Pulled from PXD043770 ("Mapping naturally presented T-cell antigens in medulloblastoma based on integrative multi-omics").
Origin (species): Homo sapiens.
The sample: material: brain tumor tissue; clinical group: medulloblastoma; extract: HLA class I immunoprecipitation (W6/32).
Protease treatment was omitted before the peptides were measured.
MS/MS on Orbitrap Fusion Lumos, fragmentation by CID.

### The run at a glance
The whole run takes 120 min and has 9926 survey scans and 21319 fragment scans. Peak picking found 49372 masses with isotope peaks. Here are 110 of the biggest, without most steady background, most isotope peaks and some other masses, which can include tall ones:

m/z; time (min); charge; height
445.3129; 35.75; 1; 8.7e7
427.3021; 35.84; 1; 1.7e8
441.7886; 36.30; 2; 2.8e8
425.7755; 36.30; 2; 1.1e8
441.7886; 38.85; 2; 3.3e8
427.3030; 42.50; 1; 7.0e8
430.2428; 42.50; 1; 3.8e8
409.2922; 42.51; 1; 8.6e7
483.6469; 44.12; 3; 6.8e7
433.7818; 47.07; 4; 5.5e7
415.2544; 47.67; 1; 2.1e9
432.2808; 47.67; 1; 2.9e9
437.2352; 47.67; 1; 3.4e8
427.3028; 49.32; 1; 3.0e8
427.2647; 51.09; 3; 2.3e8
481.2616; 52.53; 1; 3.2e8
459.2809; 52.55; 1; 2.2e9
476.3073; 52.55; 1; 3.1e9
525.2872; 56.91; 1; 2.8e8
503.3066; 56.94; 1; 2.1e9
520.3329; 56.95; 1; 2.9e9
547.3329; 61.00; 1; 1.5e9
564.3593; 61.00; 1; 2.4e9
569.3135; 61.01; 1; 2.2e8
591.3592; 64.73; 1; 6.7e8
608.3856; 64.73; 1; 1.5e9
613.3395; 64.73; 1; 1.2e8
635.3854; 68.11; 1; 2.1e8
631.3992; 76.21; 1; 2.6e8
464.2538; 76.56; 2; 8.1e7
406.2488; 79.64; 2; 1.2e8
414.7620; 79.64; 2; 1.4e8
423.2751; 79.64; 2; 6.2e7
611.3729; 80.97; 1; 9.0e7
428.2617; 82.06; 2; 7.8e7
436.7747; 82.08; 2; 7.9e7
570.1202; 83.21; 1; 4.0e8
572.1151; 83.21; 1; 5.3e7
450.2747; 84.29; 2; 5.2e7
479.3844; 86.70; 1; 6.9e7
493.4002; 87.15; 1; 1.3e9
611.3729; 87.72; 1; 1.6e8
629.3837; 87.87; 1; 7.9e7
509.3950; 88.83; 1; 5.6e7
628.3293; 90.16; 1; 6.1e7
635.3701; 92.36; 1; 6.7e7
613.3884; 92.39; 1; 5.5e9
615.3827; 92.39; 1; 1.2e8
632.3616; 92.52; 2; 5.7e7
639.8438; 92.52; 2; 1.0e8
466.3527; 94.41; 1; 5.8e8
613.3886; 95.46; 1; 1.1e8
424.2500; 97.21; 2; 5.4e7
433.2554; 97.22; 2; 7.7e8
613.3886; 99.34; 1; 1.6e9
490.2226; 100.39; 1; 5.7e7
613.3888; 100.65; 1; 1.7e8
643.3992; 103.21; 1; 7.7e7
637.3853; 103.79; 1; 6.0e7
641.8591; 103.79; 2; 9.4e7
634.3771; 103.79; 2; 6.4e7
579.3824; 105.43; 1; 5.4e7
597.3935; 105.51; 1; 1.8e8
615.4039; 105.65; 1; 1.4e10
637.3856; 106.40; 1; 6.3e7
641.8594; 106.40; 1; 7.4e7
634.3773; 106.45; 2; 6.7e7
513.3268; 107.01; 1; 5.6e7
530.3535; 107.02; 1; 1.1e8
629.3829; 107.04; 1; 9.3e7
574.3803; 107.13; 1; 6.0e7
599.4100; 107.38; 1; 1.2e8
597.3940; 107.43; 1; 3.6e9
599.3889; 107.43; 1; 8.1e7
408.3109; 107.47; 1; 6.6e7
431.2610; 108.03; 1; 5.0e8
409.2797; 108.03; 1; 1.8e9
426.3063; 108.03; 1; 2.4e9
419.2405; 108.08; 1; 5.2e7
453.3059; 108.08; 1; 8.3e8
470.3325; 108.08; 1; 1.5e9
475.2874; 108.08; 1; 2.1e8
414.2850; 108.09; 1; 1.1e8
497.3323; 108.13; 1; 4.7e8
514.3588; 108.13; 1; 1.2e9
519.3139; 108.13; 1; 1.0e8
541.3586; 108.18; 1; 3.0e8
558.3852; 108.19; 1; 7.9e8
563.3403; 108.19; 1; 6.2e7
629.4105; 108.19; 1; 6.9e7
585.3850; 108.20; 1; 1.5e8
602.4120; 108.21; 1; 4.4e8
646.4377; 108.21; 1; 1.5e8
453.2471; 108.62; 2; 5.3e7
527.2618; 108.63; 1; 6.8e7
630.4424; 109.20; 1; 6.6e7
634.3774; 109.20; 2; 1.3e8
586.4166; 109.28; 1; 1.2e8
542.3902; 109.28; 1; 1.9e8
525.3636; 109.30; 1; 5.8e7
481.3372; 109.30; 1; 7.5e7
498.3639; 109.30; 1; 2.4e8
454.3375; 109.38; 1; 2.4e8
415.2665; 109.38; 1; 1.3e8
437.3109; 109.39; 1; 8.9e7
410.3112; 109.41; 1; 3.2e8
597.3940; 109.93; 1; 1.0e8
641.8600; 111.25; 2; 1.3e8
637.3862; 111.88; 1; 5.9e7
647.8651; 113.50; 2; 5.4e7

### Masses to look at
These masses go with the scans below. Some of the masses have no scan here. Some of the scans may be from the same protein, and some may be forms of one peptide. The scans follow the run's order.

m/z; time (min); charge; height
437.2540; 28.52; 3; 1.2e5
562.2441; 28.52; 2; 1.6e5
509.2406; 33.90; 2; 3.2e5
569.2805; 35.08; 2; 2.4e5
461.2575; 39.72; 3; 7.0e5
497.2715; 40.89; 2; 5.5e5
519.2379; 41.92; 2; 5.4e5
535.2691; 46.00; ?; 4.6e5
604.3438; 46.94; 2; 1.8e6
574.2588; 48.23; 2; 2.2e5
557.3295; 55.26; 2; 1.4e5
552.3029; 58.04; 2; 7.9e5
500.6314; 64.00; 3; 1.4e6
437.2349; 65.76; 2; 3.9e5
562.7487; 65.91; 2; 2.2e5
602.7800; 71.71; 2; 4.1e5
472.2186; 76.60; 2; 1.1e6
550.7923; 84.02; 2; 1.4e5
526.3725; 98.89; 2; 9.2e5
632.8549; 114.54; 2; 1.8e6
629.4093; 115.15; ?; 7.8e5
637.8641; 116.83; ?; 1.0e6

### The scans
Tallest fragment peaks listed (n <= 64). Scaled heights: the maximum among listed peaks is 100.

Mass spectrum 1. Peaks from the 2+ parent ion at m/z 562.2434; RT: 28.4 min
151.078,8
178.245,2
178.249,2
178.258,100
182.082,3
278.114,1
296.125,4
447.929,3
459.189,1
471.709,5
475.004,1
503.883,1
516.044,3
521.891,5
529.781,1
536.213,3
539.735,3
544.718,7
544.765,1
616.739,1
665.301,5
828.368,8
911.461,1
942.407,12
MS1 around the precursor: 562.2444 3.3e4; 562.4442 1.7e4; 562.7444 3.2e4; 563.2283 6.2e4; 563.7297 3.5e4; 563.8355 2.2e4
Sequence: HVGENQYNY
Probability: 90%
From: Zinc finger protein 606 (ZNF606, Q8WXB4)
Annotation:
942.407 → b8
828.368 → b7
471.709 → b8(2+)
665.301 → b6
296.125 → y2
182.082 → y1
459.189 → y3
278.114 → y2-H2O

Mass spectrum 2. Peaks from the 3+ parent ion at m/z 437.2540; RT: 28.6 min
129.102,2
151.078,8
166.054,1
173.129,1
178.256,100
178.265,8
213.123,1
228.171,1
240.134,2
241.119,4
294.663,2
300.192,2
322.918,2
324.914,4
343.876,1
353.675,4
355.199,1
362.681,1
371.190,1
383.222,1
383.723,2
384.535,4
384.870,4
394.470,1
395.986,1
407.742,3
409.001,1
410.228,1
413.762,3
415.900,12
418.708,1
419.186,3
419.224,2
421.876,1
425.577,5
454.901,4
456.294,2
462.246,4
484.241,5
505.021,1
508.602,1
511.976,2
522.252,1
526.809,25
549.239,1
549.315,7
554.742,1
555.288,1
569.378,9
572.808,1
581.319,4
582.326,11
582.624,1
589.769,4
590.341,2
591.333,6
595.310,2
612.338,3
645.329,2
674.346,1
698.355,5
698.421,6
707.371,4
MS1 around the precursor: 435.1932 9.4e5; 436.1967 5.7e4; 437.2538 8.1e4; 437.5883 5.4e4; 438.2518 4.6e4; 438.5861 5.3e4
Sequence: KEPEKEIRPAL
Probability: 99%
From: Rab GDP dissociation inhibitor beta (GDI2, P50395)
Annotation:
526.809 → y9(2+)
582.326 → y10-H2O(2+)
569.378 → y5
591.333 → y10(2+)
698.421 → y6
484.241 → b4
581.319 → b10-NH3(2+)
241.119 → b2-NH3
413.762 → y7(2+)
612.338 → b5
240.134 → b2-H2O
300.192 → y3
456.294 → y4
419.224 → b7-NH3(2+)
595.310 → b5-NH3
355.199 → b3
371.190 → b6(2+)
362.681 → b6-NH3(2+)

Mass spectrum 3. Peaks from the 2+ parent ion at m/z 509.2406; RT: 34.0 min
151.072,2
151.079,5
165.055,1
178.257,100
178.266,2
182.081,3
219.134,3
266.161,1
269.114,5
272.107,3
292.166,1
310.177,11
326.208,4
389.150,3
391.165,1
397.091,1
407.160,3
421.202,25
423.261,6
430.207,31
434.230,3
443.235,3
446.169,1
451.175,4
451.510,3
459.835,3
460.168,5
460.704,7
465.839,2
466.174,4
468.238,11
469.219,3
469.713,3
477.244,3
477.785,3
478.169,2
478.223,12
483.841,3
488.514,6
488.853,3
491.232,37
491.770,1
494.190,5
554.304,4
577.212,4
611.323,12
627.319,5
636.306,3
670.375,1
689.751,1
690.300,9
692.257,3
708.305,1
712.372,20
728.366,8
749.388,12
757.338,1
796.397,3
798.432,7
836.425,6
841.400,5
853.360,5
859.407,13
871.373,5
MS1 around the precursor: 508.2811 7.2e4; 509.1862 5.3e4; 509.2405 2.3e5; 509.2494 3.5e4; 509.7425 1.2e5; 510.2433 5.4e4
Sequence: GTM(+15.99)TGMLYK
Probability: 99%
From: Mitochondrial import inner membrane translocase subunit Tim23B (TIMM23B, Q5SRD1) (or a close relative)
Annotation:
430.207 → y7(2+)
421.202 → y7-H2O(2+)
712.372 → y6
859.407 → y7
611.323 → y5
310.177 → y2
690.300 → b7-H2O
423.261 → y3
853.360 → b8-H2O
871.373 → b8
841.400 → y7-H2O
577.212 → b6-H2O
554.304 → y4
477.244 → parent-CH4SO(2+)
389.150 → b4-H2O
407.160 → b4
446.169 → b5-H2O
292.166 → y2-H2O
708.305 → b7

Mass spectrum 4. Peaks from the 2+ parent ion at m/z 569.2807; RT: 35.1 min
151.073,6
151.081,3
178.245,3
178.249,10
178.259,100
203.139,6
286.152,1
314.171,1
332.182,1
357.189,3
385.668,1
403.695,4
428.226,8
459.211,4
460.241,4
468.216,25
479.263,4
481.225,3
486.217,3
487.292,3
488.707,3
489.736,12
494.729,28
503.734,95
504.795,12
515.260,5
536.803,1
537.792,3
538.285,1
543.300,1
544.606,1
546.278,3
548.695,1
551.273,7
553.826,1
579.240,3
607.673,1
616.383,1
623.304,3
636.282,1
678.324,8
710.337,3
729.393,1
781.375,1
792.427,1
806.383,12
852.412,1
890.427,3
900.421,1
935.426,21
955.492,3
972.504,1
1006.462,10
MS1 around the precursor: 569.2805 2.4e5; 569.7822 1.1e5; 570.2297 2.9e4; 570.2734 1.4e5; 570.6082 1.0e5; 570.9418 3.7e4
Sequence: REAASYQEAL
Probability: 99%
From: Glial fibrillary acidic protein (GFAP, P14136)
Annotation:
503.734 → b9(2+)
494.729 → b9-H2O(2+)
468.216 → b8(2+)
935.426 → b8
806.383 → b7
1006.462 → b9
678.324 → b6
428.226 → b4
203.139 → y2
515.260 → b5
459.211 → b8-H2O(2+)
460.241 → y4
403.695 → b7(2+)
623.304 → y5
710.337 → y6
357.189 → b3
332.182 → y3
852.412 → y8
314.171 → y3-H2O
781.375 → y7
286.152 → b2

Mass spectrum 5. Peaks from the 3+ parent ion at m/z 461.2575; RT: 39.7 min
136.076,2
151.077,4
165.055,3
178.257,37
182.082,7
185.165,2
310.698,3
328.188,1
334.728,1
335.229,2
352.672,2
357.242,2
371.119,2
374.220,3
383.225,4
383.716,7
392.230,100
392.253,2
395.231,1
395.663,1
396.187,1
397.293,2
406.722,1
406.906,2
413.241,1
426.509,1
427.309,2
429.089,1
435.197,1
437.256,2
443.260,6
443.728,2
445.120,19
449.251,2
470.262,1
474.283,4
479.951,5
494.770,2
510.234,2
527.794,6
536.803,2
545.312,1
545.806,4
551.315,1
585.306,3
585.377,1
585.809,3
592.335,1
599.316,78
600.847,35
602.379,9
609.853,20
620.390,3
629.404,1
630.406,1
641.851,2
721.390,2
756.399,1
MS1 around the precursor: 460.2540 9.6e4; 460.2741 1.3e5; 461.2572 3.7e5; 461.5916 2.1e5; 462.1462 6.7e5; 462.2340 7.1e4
Sequence: VIDRDGRLFKY
Probability: 99%
From: BTB/POZ domain-containing protein KCTD18 (KCTD18, Q6PI47)
Annotation:
392.230 → y6(2+)
599.316 → b5
600.847 → b10(2+)
182.082 → y1
383.716 → y6-NH3(2+)
527.794 → y8(2+)
474.283 → GRLF internal
585.809 → y9(2+) 13C
585.306 → y9(2+)
136.076 → Y immonium
536.803 → b9(2+)
185.165 → a2
641.851 → y10(2+)
328.188 → b3
592.335 → b10-NH3(2+)
406.722 → b7(2+)

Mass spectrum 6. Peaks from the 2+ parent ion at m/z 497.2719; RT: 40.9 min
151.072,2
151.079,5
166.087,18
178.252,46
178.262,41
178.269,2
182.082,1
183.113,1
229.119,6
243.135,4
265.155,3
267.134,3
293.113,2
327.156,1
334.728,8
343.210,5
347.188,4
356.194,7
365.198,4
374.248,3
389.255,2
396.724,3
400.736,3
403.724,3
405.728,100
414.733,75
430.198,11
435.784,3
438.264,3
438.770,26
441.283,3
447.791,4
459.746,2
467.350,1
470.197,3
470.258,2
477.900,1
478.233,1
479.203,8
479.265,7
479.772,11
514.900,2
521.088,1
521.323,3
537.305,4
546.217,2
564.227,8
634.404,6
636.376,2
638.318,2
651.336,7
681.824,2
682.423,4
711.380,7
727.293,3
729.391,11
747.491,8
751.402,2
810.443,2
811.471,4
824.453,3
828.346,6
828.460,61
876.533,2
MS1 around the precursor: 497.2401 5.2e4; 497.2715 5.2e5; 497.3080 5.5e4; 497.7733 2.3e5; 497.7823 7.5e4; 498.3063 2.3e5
Sequence: RSVPTSTVF
Probability: 90%
From: Transketolase (TKT, P29401)
Annotation:
405.728 → b8-H2O(2+)
414.733 → b8(2+)
828.460 → b8
166.087 → y1
729.391 → b7
356.194 → b7-H2O(2+)
711.380 → b7-H2O
651.336 → y6
343.210 → b3
365.198 → b7(2+)
265.155 → y2
810.443 → b8-H2O

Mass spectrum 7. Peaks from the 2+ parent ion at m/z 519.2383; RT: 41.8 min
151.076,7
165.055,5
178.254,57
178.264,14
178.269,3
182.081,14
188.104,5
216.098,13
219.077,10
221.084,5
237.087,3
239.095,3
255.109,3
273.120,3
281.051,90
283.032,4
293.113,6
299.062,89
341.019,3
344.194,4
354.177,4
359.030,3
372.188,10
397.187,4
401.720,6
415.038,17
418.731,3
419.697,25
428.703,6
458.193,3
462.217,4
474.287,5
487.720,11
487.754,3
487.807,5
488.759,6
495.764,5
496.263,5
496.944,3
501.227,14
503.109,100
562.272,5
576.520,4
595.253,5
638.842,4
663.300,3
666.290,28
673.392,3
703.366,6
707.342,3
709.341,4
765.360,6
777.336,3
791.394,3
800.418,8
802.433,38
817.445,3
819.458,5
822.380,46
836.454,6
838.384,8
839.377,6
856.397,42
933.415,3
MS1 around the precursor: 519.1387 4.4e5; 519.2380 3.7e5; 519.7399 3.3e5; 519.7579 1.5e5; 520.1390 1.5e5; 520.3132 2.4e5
Sequence: NTGVAHFEY
Probability: 99%
From: Protein jagged-1 (JAG1, P78504)
Annotation:
822.380 → y7
856.397 → b8
666.290 → y5
419.697 → b8-H2O(2+)
182.081 → y1
216.098 → b2
372.188 → b4
838.384 → b8-H2O
839.377 → b8-NH3
293.113 → y2-H2O
428.703 → b8(2+)
765.360 → y6
188.104 → a2
595.253 → y4
562.272 → b6-H2O
354.177 → b4-H2O
709.341 → b7-H2O
462.217 → y8(2+)
344.194 → a4
458.193 → y3
255.109 → b3-H2O
273.120 → b3

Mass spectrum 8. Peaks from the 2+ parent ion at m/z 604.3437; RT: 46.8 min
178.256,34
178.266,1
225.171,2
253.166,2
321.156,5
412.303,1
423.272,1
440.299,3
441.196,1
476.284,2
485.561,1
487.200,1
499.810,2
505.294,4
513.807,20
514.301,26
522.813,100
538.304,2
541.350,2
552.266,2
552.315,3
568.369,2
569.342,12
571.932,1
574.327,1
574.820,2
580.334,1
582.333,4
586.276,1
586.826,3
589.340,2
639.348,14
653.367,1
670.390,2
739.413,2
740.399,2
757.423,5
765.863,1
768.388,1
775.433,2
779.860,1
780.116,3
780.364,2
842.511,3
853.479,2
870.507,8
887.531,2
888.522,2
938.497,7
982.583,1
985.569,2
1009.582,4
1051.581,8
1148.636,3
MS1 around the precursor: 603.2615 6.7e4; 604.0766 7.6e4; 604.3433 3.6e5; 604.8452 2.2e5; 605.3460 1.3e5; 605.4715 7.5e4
Sequence: RIGLETSLRY
Probability: 99%
From: RuvB-like 2 (RUVBL2, Q9Y230)
Annotation:
513.807 → b9(2+)
639.348 → y5
569.342 → b5
870.507 → b8
1051.581 → y9
938.497 → y8
757.423 → b7
321.156 → y2-NH3
1009.582 → b9-NH3
505.294 → b9-NH3(2+)
842.511 → a8
552.315 → b5-NH3
440.299 → b4
739.413 → b7-H2O
538.304 → y4
670.390 → b6
740.399 → b7-NH3
853.479 → b8-NH3
541.350 → a5
253.166 → b2-NH3
412.303 → a4
423.272 → b4-NH3
653.367 → b6-NH3
768.388 → y6

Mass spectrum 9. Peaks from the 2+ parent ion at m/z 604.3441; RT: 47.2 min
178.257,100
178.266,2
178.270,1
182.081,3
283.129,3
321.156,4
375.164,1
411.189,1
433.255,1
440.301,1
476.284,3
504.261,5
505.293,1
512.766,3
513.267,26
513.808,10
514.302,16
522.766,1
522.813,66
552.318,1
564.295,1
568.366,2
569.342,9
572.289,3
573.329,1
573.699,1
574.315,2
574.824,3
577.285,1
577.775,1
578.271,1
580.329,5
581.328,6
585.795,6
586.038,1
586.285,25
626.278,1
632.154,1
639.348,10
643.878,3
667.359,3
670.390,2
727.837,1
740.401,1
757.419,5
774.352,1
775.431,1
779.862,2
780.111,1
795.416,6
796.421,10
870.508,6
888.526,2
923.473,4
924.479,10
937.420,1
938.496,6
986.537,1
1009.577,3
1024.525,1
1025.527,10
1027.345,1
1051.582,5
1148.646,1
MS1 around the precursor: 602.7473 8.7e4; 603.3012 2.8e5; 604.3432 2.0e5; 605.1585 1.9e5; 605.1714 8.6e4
The same precursor as scan 8 and at about the same time. Recurring here: scan 8's b5, b6, b7, b8, b9(2+), y5, y8 and y9.
Sequence: RIGLETSLRY
Probability: 99%
From: RuvB-like 2 (RUVBL2, Q9Y230)
Annotation:
513.808 → b9(2+)
639.348 → y5
569.342 → b5
870.508 → b8
938.496 → y8
757.419 → b7
1051.582 → y9
321.156 → y2-NH3
1009.577 → b9-NH3
182.081 → y1
670.390 → b6
740.401 → b7-NH3
552.318 → b5-NH3
440.301 → b4
505.293 → b9-NH3(2+)
Probably mixed in: RLYFSQQTY (2+), giving y2 283.129, y3 411.189, b3 433.255, b4 580.329, y5 626.278, b5 667.359, b6 795.416, b7 923.473, b8 1024.525

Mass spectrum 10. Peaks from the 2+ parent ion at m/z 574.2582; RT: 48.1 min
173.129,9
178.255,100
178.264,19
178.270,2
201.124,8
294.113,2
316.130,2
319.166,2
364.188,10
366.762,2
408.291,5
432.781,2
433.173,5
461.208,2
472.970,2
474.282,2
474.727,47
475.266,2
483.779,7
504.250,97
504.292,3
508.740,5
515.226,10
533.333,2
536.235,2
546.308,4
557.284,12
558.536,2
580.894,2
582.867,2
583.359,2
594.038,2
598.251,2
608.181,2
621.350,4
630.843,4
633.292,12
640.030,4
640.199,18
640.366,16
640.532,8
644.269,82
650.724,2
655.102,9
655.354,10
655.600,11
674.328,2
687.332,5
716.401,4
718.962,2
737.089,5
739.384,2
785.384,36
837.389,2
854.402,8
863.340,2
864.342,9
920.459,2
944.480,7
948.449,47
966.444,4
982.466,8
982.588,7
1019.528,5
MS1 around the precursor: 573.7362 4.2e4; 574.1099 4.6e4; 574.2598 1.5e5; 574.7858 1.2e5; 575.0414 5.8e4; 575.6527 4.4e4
Sequence: WEAQEPIQM(+15.99)
Probability: 99%
From: HLA class II histocompatibility antigen, DP alpha 1 chain (HLA-DPA1, P20036)
Annotation:
504.250 → y4
644.269 → b5
633.292 → y5
515.226 → b4
854.402 → b7
982.466 → b8
294.113 → y2
316.130 → b2

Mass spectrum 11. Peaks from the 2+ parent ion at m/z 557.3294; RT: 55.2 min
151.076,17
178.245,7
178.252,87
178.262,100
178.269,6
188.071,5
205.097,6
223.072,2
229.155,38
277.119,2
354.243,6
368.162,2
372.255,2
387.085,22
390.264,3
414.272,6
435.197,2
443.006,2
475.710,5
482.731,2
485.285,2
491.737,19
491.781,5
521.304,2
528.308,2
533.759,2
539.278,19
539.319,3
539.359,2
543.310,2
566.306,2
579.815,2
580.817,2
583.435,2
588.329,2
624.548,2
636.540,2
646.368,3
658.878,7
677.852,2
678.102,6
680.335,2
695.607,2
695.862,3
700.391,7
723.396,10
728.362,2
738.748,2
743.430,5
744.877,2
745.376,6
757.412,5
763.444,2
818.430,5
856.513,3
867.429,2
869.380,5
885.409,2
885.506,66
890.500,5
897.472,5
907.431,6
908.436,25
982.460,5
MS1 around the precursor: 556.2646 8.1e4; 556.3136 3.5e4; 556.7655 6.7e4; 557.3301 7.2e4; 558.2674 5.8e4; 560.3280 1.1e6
Sequence: SAVISLEGKPL
Probability: 99%
From: Cofilin-1 (CFL1, P23528)
Annotation:
885.506 → b9
229.155 → y2
700.391 → b7
414.272 → y4
491.781 → b10(2+)
757.412 → b8
743.430 → y7
856.513 → y8
543.310 → y5

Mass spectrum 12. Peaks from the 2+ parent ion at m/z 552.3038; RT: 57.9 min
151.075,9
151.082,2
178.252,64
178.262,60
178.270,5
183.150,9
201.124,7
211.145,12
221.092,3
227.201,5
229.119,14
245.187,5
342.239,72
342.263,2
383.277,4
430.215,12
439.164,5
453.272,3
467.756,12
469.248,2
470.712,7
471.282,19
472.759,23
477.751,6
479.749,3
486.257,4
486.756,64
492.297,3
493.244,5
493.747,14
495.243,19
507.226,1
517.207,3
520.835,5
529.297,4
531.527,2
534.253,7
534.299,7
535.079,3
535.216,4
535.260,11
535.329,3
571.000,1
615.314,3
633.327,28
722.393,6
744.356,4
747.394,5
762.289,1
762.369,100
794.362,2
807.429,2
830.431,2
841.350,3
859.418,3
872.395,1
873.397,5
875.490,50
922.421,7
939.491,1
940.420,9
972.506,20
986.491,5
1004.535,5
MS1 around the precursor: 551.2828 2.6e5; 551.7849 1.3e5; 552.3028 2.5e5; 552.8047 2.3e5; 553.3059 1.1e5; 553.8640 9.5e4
Sequence: VEKEFEPLL
Probability: 99%
From: Endoplasmin (HSP90B1, P14625)
Annotation:
762.369 → b6
342.239 → y3
486.756 → b8(2+)
875.490 → y7
633.327 → b5
972.506 → b8
471.282 → y4
229.119 → b2
430.215 → b7(2+)
211.145 → PL internal
183.150 → PL-CO internal
201.124 → a2
534.253 → EKEF internal
477.751 → b8-H2O(2+)
245.187 → y2
747.394 → y6
1004.535 → y8
744.356 → b6-H2O
486.257 → b4
859.418 → b7
453.272 → y4-H2O
615.314 → b5-H2O

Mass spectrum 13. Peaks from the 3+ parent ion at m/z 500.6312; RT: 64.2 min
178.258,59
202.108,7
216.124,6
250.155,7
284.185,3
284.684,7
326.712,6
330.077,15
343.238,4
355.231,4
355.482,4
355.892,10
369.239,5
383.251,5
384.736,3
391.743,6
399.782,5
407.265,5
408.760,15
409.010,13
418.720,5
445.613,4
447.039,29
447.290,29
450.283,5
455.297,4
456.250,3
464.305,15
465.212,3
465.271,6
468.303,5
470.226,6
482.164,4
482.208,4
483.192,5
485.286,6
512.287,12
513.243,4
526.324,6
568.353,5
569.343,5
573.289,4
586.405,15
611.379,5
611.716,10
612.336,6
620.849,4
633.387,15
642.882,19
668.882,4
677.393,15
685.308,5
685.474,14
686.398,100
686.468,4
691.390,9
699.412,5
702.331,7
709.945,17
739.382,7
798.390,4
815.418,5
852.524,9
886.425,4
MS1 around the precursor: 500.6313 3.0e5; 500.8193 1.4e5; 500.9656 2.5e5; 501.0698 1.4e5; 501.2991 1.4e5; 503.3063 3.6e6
Sequence: KSLEDEIVGRLLK
Probability: 99%
From: Myoregulin (MRLN, P0DMT0)
Annotation:
686.398 → y12(2+)
642.882 → y11(2+)
464.305 → y8(2+)
586.405 → y5
677.393 → b12(2+)
685.474 → y6
702.331 → b6
612.336 → b11-NH3(2+)
815.418 → b7
685.308 → b6-NH3
399.782 → y7(2+)
668.882 → b12-NH3(2+)
455.297 → y8-H2O(2+)
573.289 → b5
343.238 → y6(2+)
620.849 → b11(2+)
798.390 → b7-NH3

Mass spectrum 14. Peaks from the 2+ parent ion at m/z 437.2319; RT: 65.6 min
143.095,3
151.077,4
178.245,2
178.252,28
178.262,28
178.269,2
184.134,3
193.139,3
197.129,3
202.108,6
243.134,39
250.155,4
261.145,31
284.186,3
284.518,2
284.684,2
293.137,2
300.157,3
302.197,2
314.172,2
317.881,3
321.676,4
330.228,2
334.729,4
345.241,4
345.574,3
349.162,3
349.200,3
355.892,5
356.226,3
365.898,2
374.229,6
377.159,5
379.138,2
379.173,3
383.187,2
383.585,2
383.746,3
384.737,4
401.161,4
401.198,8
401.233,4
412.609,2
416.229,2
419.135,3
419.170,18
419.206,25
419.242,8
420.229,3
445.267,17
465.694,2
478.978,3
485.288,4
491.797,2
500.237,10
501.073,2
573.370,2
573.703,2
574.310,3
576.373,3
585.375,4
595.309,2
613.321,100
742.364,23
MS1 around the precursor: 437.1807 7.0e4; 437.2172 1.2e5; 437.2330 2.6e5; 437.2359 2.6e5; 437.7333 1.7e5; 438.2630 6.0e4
Sequence: GEIEAIEL
Probability: 90%
From: Heterogeneous nuclear ribonucleoprotein A/B (HNRNPAB, Q99729)
Annotation:
613.321 → b6
243.134 → y2-H2O
261.145 → y2
742.364 → b7
445.267 → y4
500.237 → b5
374.229 → y3
300.157 → b3
574.310 → y5
595.309 → b6-H2O
314.172 → IEA internal

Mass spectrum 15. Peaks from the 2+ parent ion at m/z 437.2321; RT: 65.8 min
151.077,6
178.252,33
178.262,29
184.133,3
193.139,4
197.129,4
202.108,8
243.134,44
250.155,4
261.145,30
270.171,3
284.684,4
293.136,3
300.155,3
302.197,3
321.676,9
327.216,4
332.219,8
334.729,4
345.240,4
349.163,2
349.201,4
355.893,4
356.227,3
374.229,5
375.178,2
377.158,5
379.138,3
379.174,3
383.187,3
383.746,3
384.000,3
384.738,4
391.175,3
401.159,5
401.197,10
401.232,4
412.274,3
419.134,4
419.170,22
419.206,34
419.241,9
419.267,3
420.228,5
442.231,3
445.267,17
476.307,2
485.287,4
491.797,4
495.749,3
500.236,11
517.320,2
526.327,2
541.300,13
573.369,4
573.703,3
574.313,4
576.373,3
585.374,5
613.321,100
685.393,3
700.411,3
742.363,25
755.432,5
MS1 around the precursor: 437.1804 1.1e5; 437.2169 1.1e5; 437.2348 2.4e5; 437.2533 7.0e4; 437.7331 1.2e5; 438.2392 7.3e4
The same precursor as scan 14 and at about the same time. The peaks in common include scan 14's b3, b5, b6, b7, y2, y3, y4 and y5.
Sequence: GEIEAIEL
Probability: 90%
From: Heterogeneous nuclear ribonucleoprotein A/B (HNRNPAB, Q99729)
Annotation:
613.321 → b6
243.134 → y2-H2O
261.145 → y2
742.363 → b7
445.267 → y4
500.236 → b5
374.229 → y3
574.313 → y5
300.155 → b3

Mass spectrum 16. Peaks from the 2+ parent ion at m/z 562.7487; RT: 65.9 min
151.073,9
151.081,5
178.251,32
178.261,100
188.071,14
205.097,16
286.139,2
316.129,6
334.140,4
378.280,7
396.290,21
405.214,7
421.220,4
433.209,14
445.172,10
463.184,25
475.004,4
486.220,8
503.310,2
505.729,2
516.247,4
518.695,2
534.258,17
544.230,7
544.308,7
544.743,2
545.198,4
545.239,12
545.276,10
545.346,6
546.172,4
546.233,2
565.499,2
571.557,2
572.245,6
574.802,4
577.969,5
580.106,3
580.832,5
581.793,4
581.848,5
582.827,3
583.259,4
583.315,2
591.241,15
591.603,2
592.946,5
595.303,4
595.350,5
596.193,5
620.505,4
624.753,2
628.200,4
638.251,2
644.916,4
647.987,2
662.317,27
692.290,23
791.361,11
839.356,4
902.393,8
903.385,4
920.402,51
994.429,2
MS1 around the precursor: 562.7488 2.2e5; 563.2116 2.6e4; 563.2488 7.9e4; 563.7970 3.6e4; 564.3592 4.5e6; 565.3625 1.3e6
Sequence: AVDFTQEEW
Probability: 99%
From: Zinc finger protein 606 (ZNF606, Q8WXB4) (or a close relative)
Annotation:
920.402 → b8
662.317 → b6
463.184 → y3
692.290 → y5
534.258 → b5
205.097 → y1
591.241 → y4
433.209 → b4
791.361 → b7
445.172 → y3-H2O
902.393 → b8-H2O
405.214 → a4
316.129 → y2-H2O
516.247 → b5-H2O
839.356 → y6
334.140 → y2
286.139 → b3

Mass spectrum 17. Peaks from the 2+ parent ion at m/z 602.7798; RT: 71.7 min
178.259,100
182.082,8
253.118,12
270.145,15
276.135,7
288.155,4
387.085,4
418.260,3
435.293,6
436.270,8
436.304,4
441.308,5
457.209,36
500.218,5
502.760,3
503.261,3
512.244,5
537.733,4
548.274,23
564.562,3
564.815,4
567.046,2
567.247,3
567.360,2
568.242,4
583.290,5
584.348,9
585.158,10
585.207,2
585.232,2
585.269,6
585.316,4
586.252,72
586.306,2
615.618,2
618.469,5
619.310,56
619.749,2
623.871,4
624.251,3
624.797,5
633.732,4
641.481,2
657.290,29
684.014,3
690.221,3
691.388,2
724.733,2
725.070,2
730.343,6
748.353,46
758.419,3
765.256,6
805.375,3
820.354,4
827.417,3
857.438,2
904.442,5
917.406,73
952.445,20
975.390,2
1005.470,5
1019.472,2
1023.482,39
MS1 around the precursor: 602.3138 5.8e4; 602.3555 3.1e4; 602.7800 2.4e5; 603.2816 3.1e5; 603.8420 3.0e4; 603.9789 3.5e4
Sequence: SSLPYAEGFAY
Probability: 99%
From: ETS translocation variant 5 (ETV5, P41161)
Annotation:
917.406 → y8
586.252 → y5
619.310 → b6
748.353 → b7
1023.482 → b10
457.209 → y4
657.290 → y6
548.274 → b5
952.445 → b9
270.145 → b3-H2O
253.118 → y2
182.082 → y1
276.135 → GFA internal
730.343 → b7-H2O
1005.470 → b10-H2O
288.155 → b3
820.354 → y7
568.242 → y5-H2O
805.375 → b8

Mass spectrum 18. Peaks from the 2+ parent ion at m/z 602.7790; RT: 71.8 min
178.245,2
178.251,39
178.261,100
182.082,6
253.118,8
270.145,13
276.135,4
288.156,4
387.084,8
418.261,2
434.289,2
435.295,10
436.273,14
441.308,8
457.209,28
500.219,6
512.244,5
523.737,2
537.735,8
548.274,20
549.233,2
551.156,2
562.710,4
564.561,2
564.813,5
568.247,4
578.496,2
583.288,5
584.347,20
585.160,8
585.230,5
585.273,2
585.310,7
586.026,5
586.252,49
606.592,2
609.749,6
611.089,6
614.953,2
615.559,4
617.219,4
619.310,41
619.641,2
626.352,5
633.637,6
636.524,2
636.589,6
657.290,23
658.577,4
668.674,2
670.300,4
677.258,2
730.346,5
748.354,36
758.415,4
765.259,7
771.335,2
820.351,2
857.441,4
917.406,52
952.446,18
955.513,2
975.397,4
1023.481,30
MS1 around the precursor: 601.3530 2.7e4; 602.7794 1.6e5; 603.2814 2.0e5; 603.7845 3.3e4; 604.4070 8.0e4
The same precursor as scan 17 and at about the same time. Shared peaks include that scan's b10, y1, y2, y4, y5, y6, y7 and y8.
Sequence: SSLPYAEGFAY
Probability: 99%
From: ETS translocation variant 5 (ETV5, P41161)
Annotation:
917.406 → y8
586.252 → y5
619.310 → b6
748.354 → b7
1023.481 → b10
457.209 → y4
657.290 → y6
548.274 → b5
952.446 → b9
270.145 → b3-H2O
253.118 → y2
182.082 → y1
730.346 → b7-H2O
568.247 → y5-H2O
276.135 → GFA internal
288.156 → b3
820.351 → y7

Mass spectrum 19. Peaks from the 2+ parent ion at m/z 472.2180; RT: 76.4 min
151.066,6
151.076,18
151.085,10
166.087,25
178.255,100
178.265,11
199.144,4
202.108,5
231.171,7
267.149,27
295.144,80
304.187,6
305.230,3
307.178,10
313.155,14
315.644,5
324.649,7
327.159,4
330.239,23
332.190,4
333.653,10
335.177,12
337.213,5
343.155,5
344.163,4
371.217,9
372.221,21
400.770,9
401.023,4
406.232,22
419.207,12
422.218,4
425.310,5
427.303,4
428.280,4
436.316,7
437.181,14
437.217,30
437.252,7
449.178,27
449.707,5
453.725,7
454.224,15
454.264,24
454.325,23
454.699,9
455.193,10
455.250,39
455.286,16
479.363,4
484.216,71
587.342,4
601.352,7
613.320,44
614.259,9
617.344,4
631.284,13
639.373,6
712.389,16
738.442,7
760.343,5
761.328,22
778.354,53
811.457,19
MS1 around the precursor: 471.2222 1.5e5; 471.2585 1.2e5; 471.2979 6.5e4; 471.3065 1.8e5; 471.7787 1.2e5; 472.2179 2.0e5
Sequence: ASGPGNFFF
Probability: 99%
From: DnaJ homolog subfamily C member 7 (DNAJC7, Q99615)
Annotation:
295.144 → b4-H2O
484.216 → b6
778.354 → b8
166.087 → y1
761.328 → b8-NH3
631.284 → b7
614.259 → b7-NH3
760.343 → b8-H2O
Probably mixed in: SESPIVVVL (2+), giving y2 231.171, y3 330.239, b6 613.320, b7 712.389, b8 811.457

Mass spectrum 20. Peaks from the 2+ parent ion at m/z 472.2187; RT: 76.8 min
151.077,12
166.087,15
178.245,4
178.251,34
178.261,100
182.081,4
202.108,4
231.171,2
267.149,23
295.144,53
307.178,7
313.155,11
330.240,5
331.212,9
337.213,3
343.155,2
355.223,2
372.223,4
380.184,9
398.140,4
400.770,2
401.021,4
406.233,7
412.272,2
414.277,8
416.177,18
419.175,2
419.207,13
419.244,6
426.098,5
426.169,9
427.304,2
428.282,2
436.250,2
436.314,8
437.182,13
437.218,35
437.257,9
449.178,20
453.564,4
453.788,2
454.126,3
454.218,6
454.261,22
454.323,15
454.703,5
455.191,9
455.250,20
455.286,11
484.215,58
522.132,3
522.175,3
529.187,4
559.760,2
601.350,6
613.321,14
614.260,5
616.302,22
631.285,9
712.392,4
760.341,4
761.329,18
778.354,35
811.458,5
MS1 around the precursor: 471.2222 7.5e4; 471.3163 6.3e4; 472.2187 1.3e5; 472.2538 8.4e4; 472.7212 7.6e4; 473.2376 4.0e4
Same precursor as scan 19 and at about the same time. The peaks in common include that scan's b6, b7, b8 and y1.
Sequence: ASGPGNFFF
Probability: 99%
From: DnaJ homolog subfamily C member 7 (DNAJC7, Q99615)
Annotation:
484.215 → b6
295.144 → b4-H2O
778.354 → b8
761.329 → b8-NH3
166.087 → y1
313.155 → b4
631.285 → b7
614.260 → b7-NH3
760.341 → b8-H2O

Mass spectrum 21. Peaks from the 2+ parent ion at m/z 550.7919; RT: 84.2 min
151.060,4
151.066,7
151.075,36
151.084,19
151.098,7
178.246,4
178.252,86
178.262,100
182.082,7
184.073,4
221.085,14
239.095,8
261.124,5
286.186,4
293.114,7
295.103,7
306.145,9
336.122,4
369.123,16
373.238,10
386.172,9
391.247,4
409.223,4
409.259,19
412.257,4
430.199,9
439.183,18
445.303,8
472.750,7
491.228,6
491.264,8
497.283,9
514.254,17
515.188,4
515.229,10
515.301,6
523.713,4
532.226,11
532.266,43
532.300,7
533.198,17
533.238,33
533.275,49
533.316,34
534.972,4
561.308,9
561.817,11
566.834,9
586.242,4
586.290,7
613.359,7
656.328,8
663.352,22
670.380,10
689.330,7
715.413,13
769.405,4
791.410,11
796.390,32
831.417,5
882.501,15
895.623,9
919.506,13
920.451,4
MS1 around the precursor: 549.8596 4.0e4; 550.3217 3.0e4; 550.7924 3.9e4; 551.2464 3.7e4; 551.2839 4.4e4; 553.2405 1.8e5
Sequence: LIGQFGVGFY
Probability: 80%
Lower-ranked matches: IIGQFGVGFY, probability 10%
These differ only by I and L, which have the same mass.
From: Endoplasmin (HSP90B1, P14625) (or a close relative)
Annotation for the first candidate:
715.413 → b7
919.506 → b9
386.172 → y3
182.082 → y1
689.330 → y6
412.257 → b4
Probably mixed in: SAFPFLQEY (2+), giving b3 306.145, y3 439.183, b6 663.352, b7 791.410, y6 796.390, b8 920.451

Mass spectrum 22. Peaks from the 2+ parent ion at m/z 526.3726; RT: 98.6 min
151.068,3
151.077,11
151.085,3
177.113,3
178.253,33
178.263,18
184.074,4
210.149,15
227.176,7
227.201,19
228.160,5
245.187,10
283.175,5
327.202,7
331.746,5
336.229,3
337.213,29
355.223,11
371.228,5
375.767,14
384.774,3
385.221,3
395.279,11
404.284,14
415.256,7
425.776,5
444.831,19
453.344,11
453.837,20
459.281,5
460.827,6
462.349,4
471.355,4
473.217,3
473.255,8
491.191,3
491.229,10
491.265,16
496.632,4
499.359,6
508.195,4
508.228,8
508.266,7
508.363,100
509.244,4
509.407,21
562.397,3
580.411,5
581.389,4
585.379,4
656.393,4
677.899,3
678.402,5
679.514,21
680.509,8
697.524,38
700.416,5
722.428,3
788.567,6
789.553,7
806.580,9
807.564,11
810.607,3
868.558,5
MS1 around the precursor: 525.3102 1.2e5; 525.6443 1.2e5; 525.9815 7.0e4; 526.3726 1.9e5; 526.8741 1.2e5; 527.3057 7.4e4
Sequence: no confident match

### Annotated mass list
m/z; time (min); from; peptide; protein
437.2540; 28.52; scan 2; KEPEKEIRPAL; GDI2
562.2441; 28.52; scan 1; HVGENQYNY; ZNF606
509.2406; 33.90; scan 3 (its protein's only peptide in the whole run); GTM(+15.99)TGMLYK; TIMM23B (or a close relative) (rests on one peptide)
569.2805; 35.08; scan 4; REAASYQEAL; GFAP
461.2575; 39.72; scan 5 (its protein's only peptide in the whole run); VIDRDGRLFKY; KCTD18 (rests on one peptide)
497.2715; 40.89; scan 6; RSVPTSTVF; TKT
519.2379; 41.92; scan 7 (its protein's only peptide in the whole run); NTGVAHFEY; JAG1 (rests on one peptide)
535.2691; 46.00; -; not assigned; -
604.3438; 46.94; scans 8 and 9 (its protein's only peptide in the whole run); RIGLETSLRY; RUVBL2 (rests on one peptide)
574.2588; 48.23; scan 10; WEAQEPIQM(+15.99); HLA-DPA1
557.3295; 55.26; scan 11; SAVISLEGKPL; CFL1
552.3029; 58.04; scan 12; VEKEFEPLL; HSP90B1
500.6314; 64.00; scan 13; KSLEDEIVGRLLK; MRLN
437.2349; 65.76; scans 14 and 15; GEIEAIEL; HNRNPAB
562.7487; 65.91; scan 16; AVDFTQEEW; ZNF606 (or a close relative)
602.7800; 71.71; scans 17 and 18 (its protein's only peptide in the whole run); SSLPYAEGFAY; ETV5 (rests on one peptide)
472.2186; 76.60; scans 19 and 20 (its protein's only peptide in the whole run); ASGPGNFFF; DNAJC7 (rests on one peptide)
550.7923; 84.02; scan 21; LIGQFGVGFY (I or L uncertain); HSP90B1 (or a close relative)
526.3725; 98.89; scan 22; not assigned; -
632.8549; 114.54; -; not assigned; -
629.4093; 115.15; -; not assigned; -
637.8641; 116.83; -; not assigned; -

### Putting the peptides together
- Scans 1 and 16: 2 peptides of Zinc finger protein 606 (ZNF606, Q8WXB4). These scans cover residues 68-76 and 339-347 of its 792 residues. 1 of the peptides could also come from a close relative.
- Scans 12 and 21: 2 peptides of Endoplasmin (HSP90B1, P14625). These scans cover residues 191-200 and 611-619 of its 803 residues. 1 of the peptides could also come from a close relative.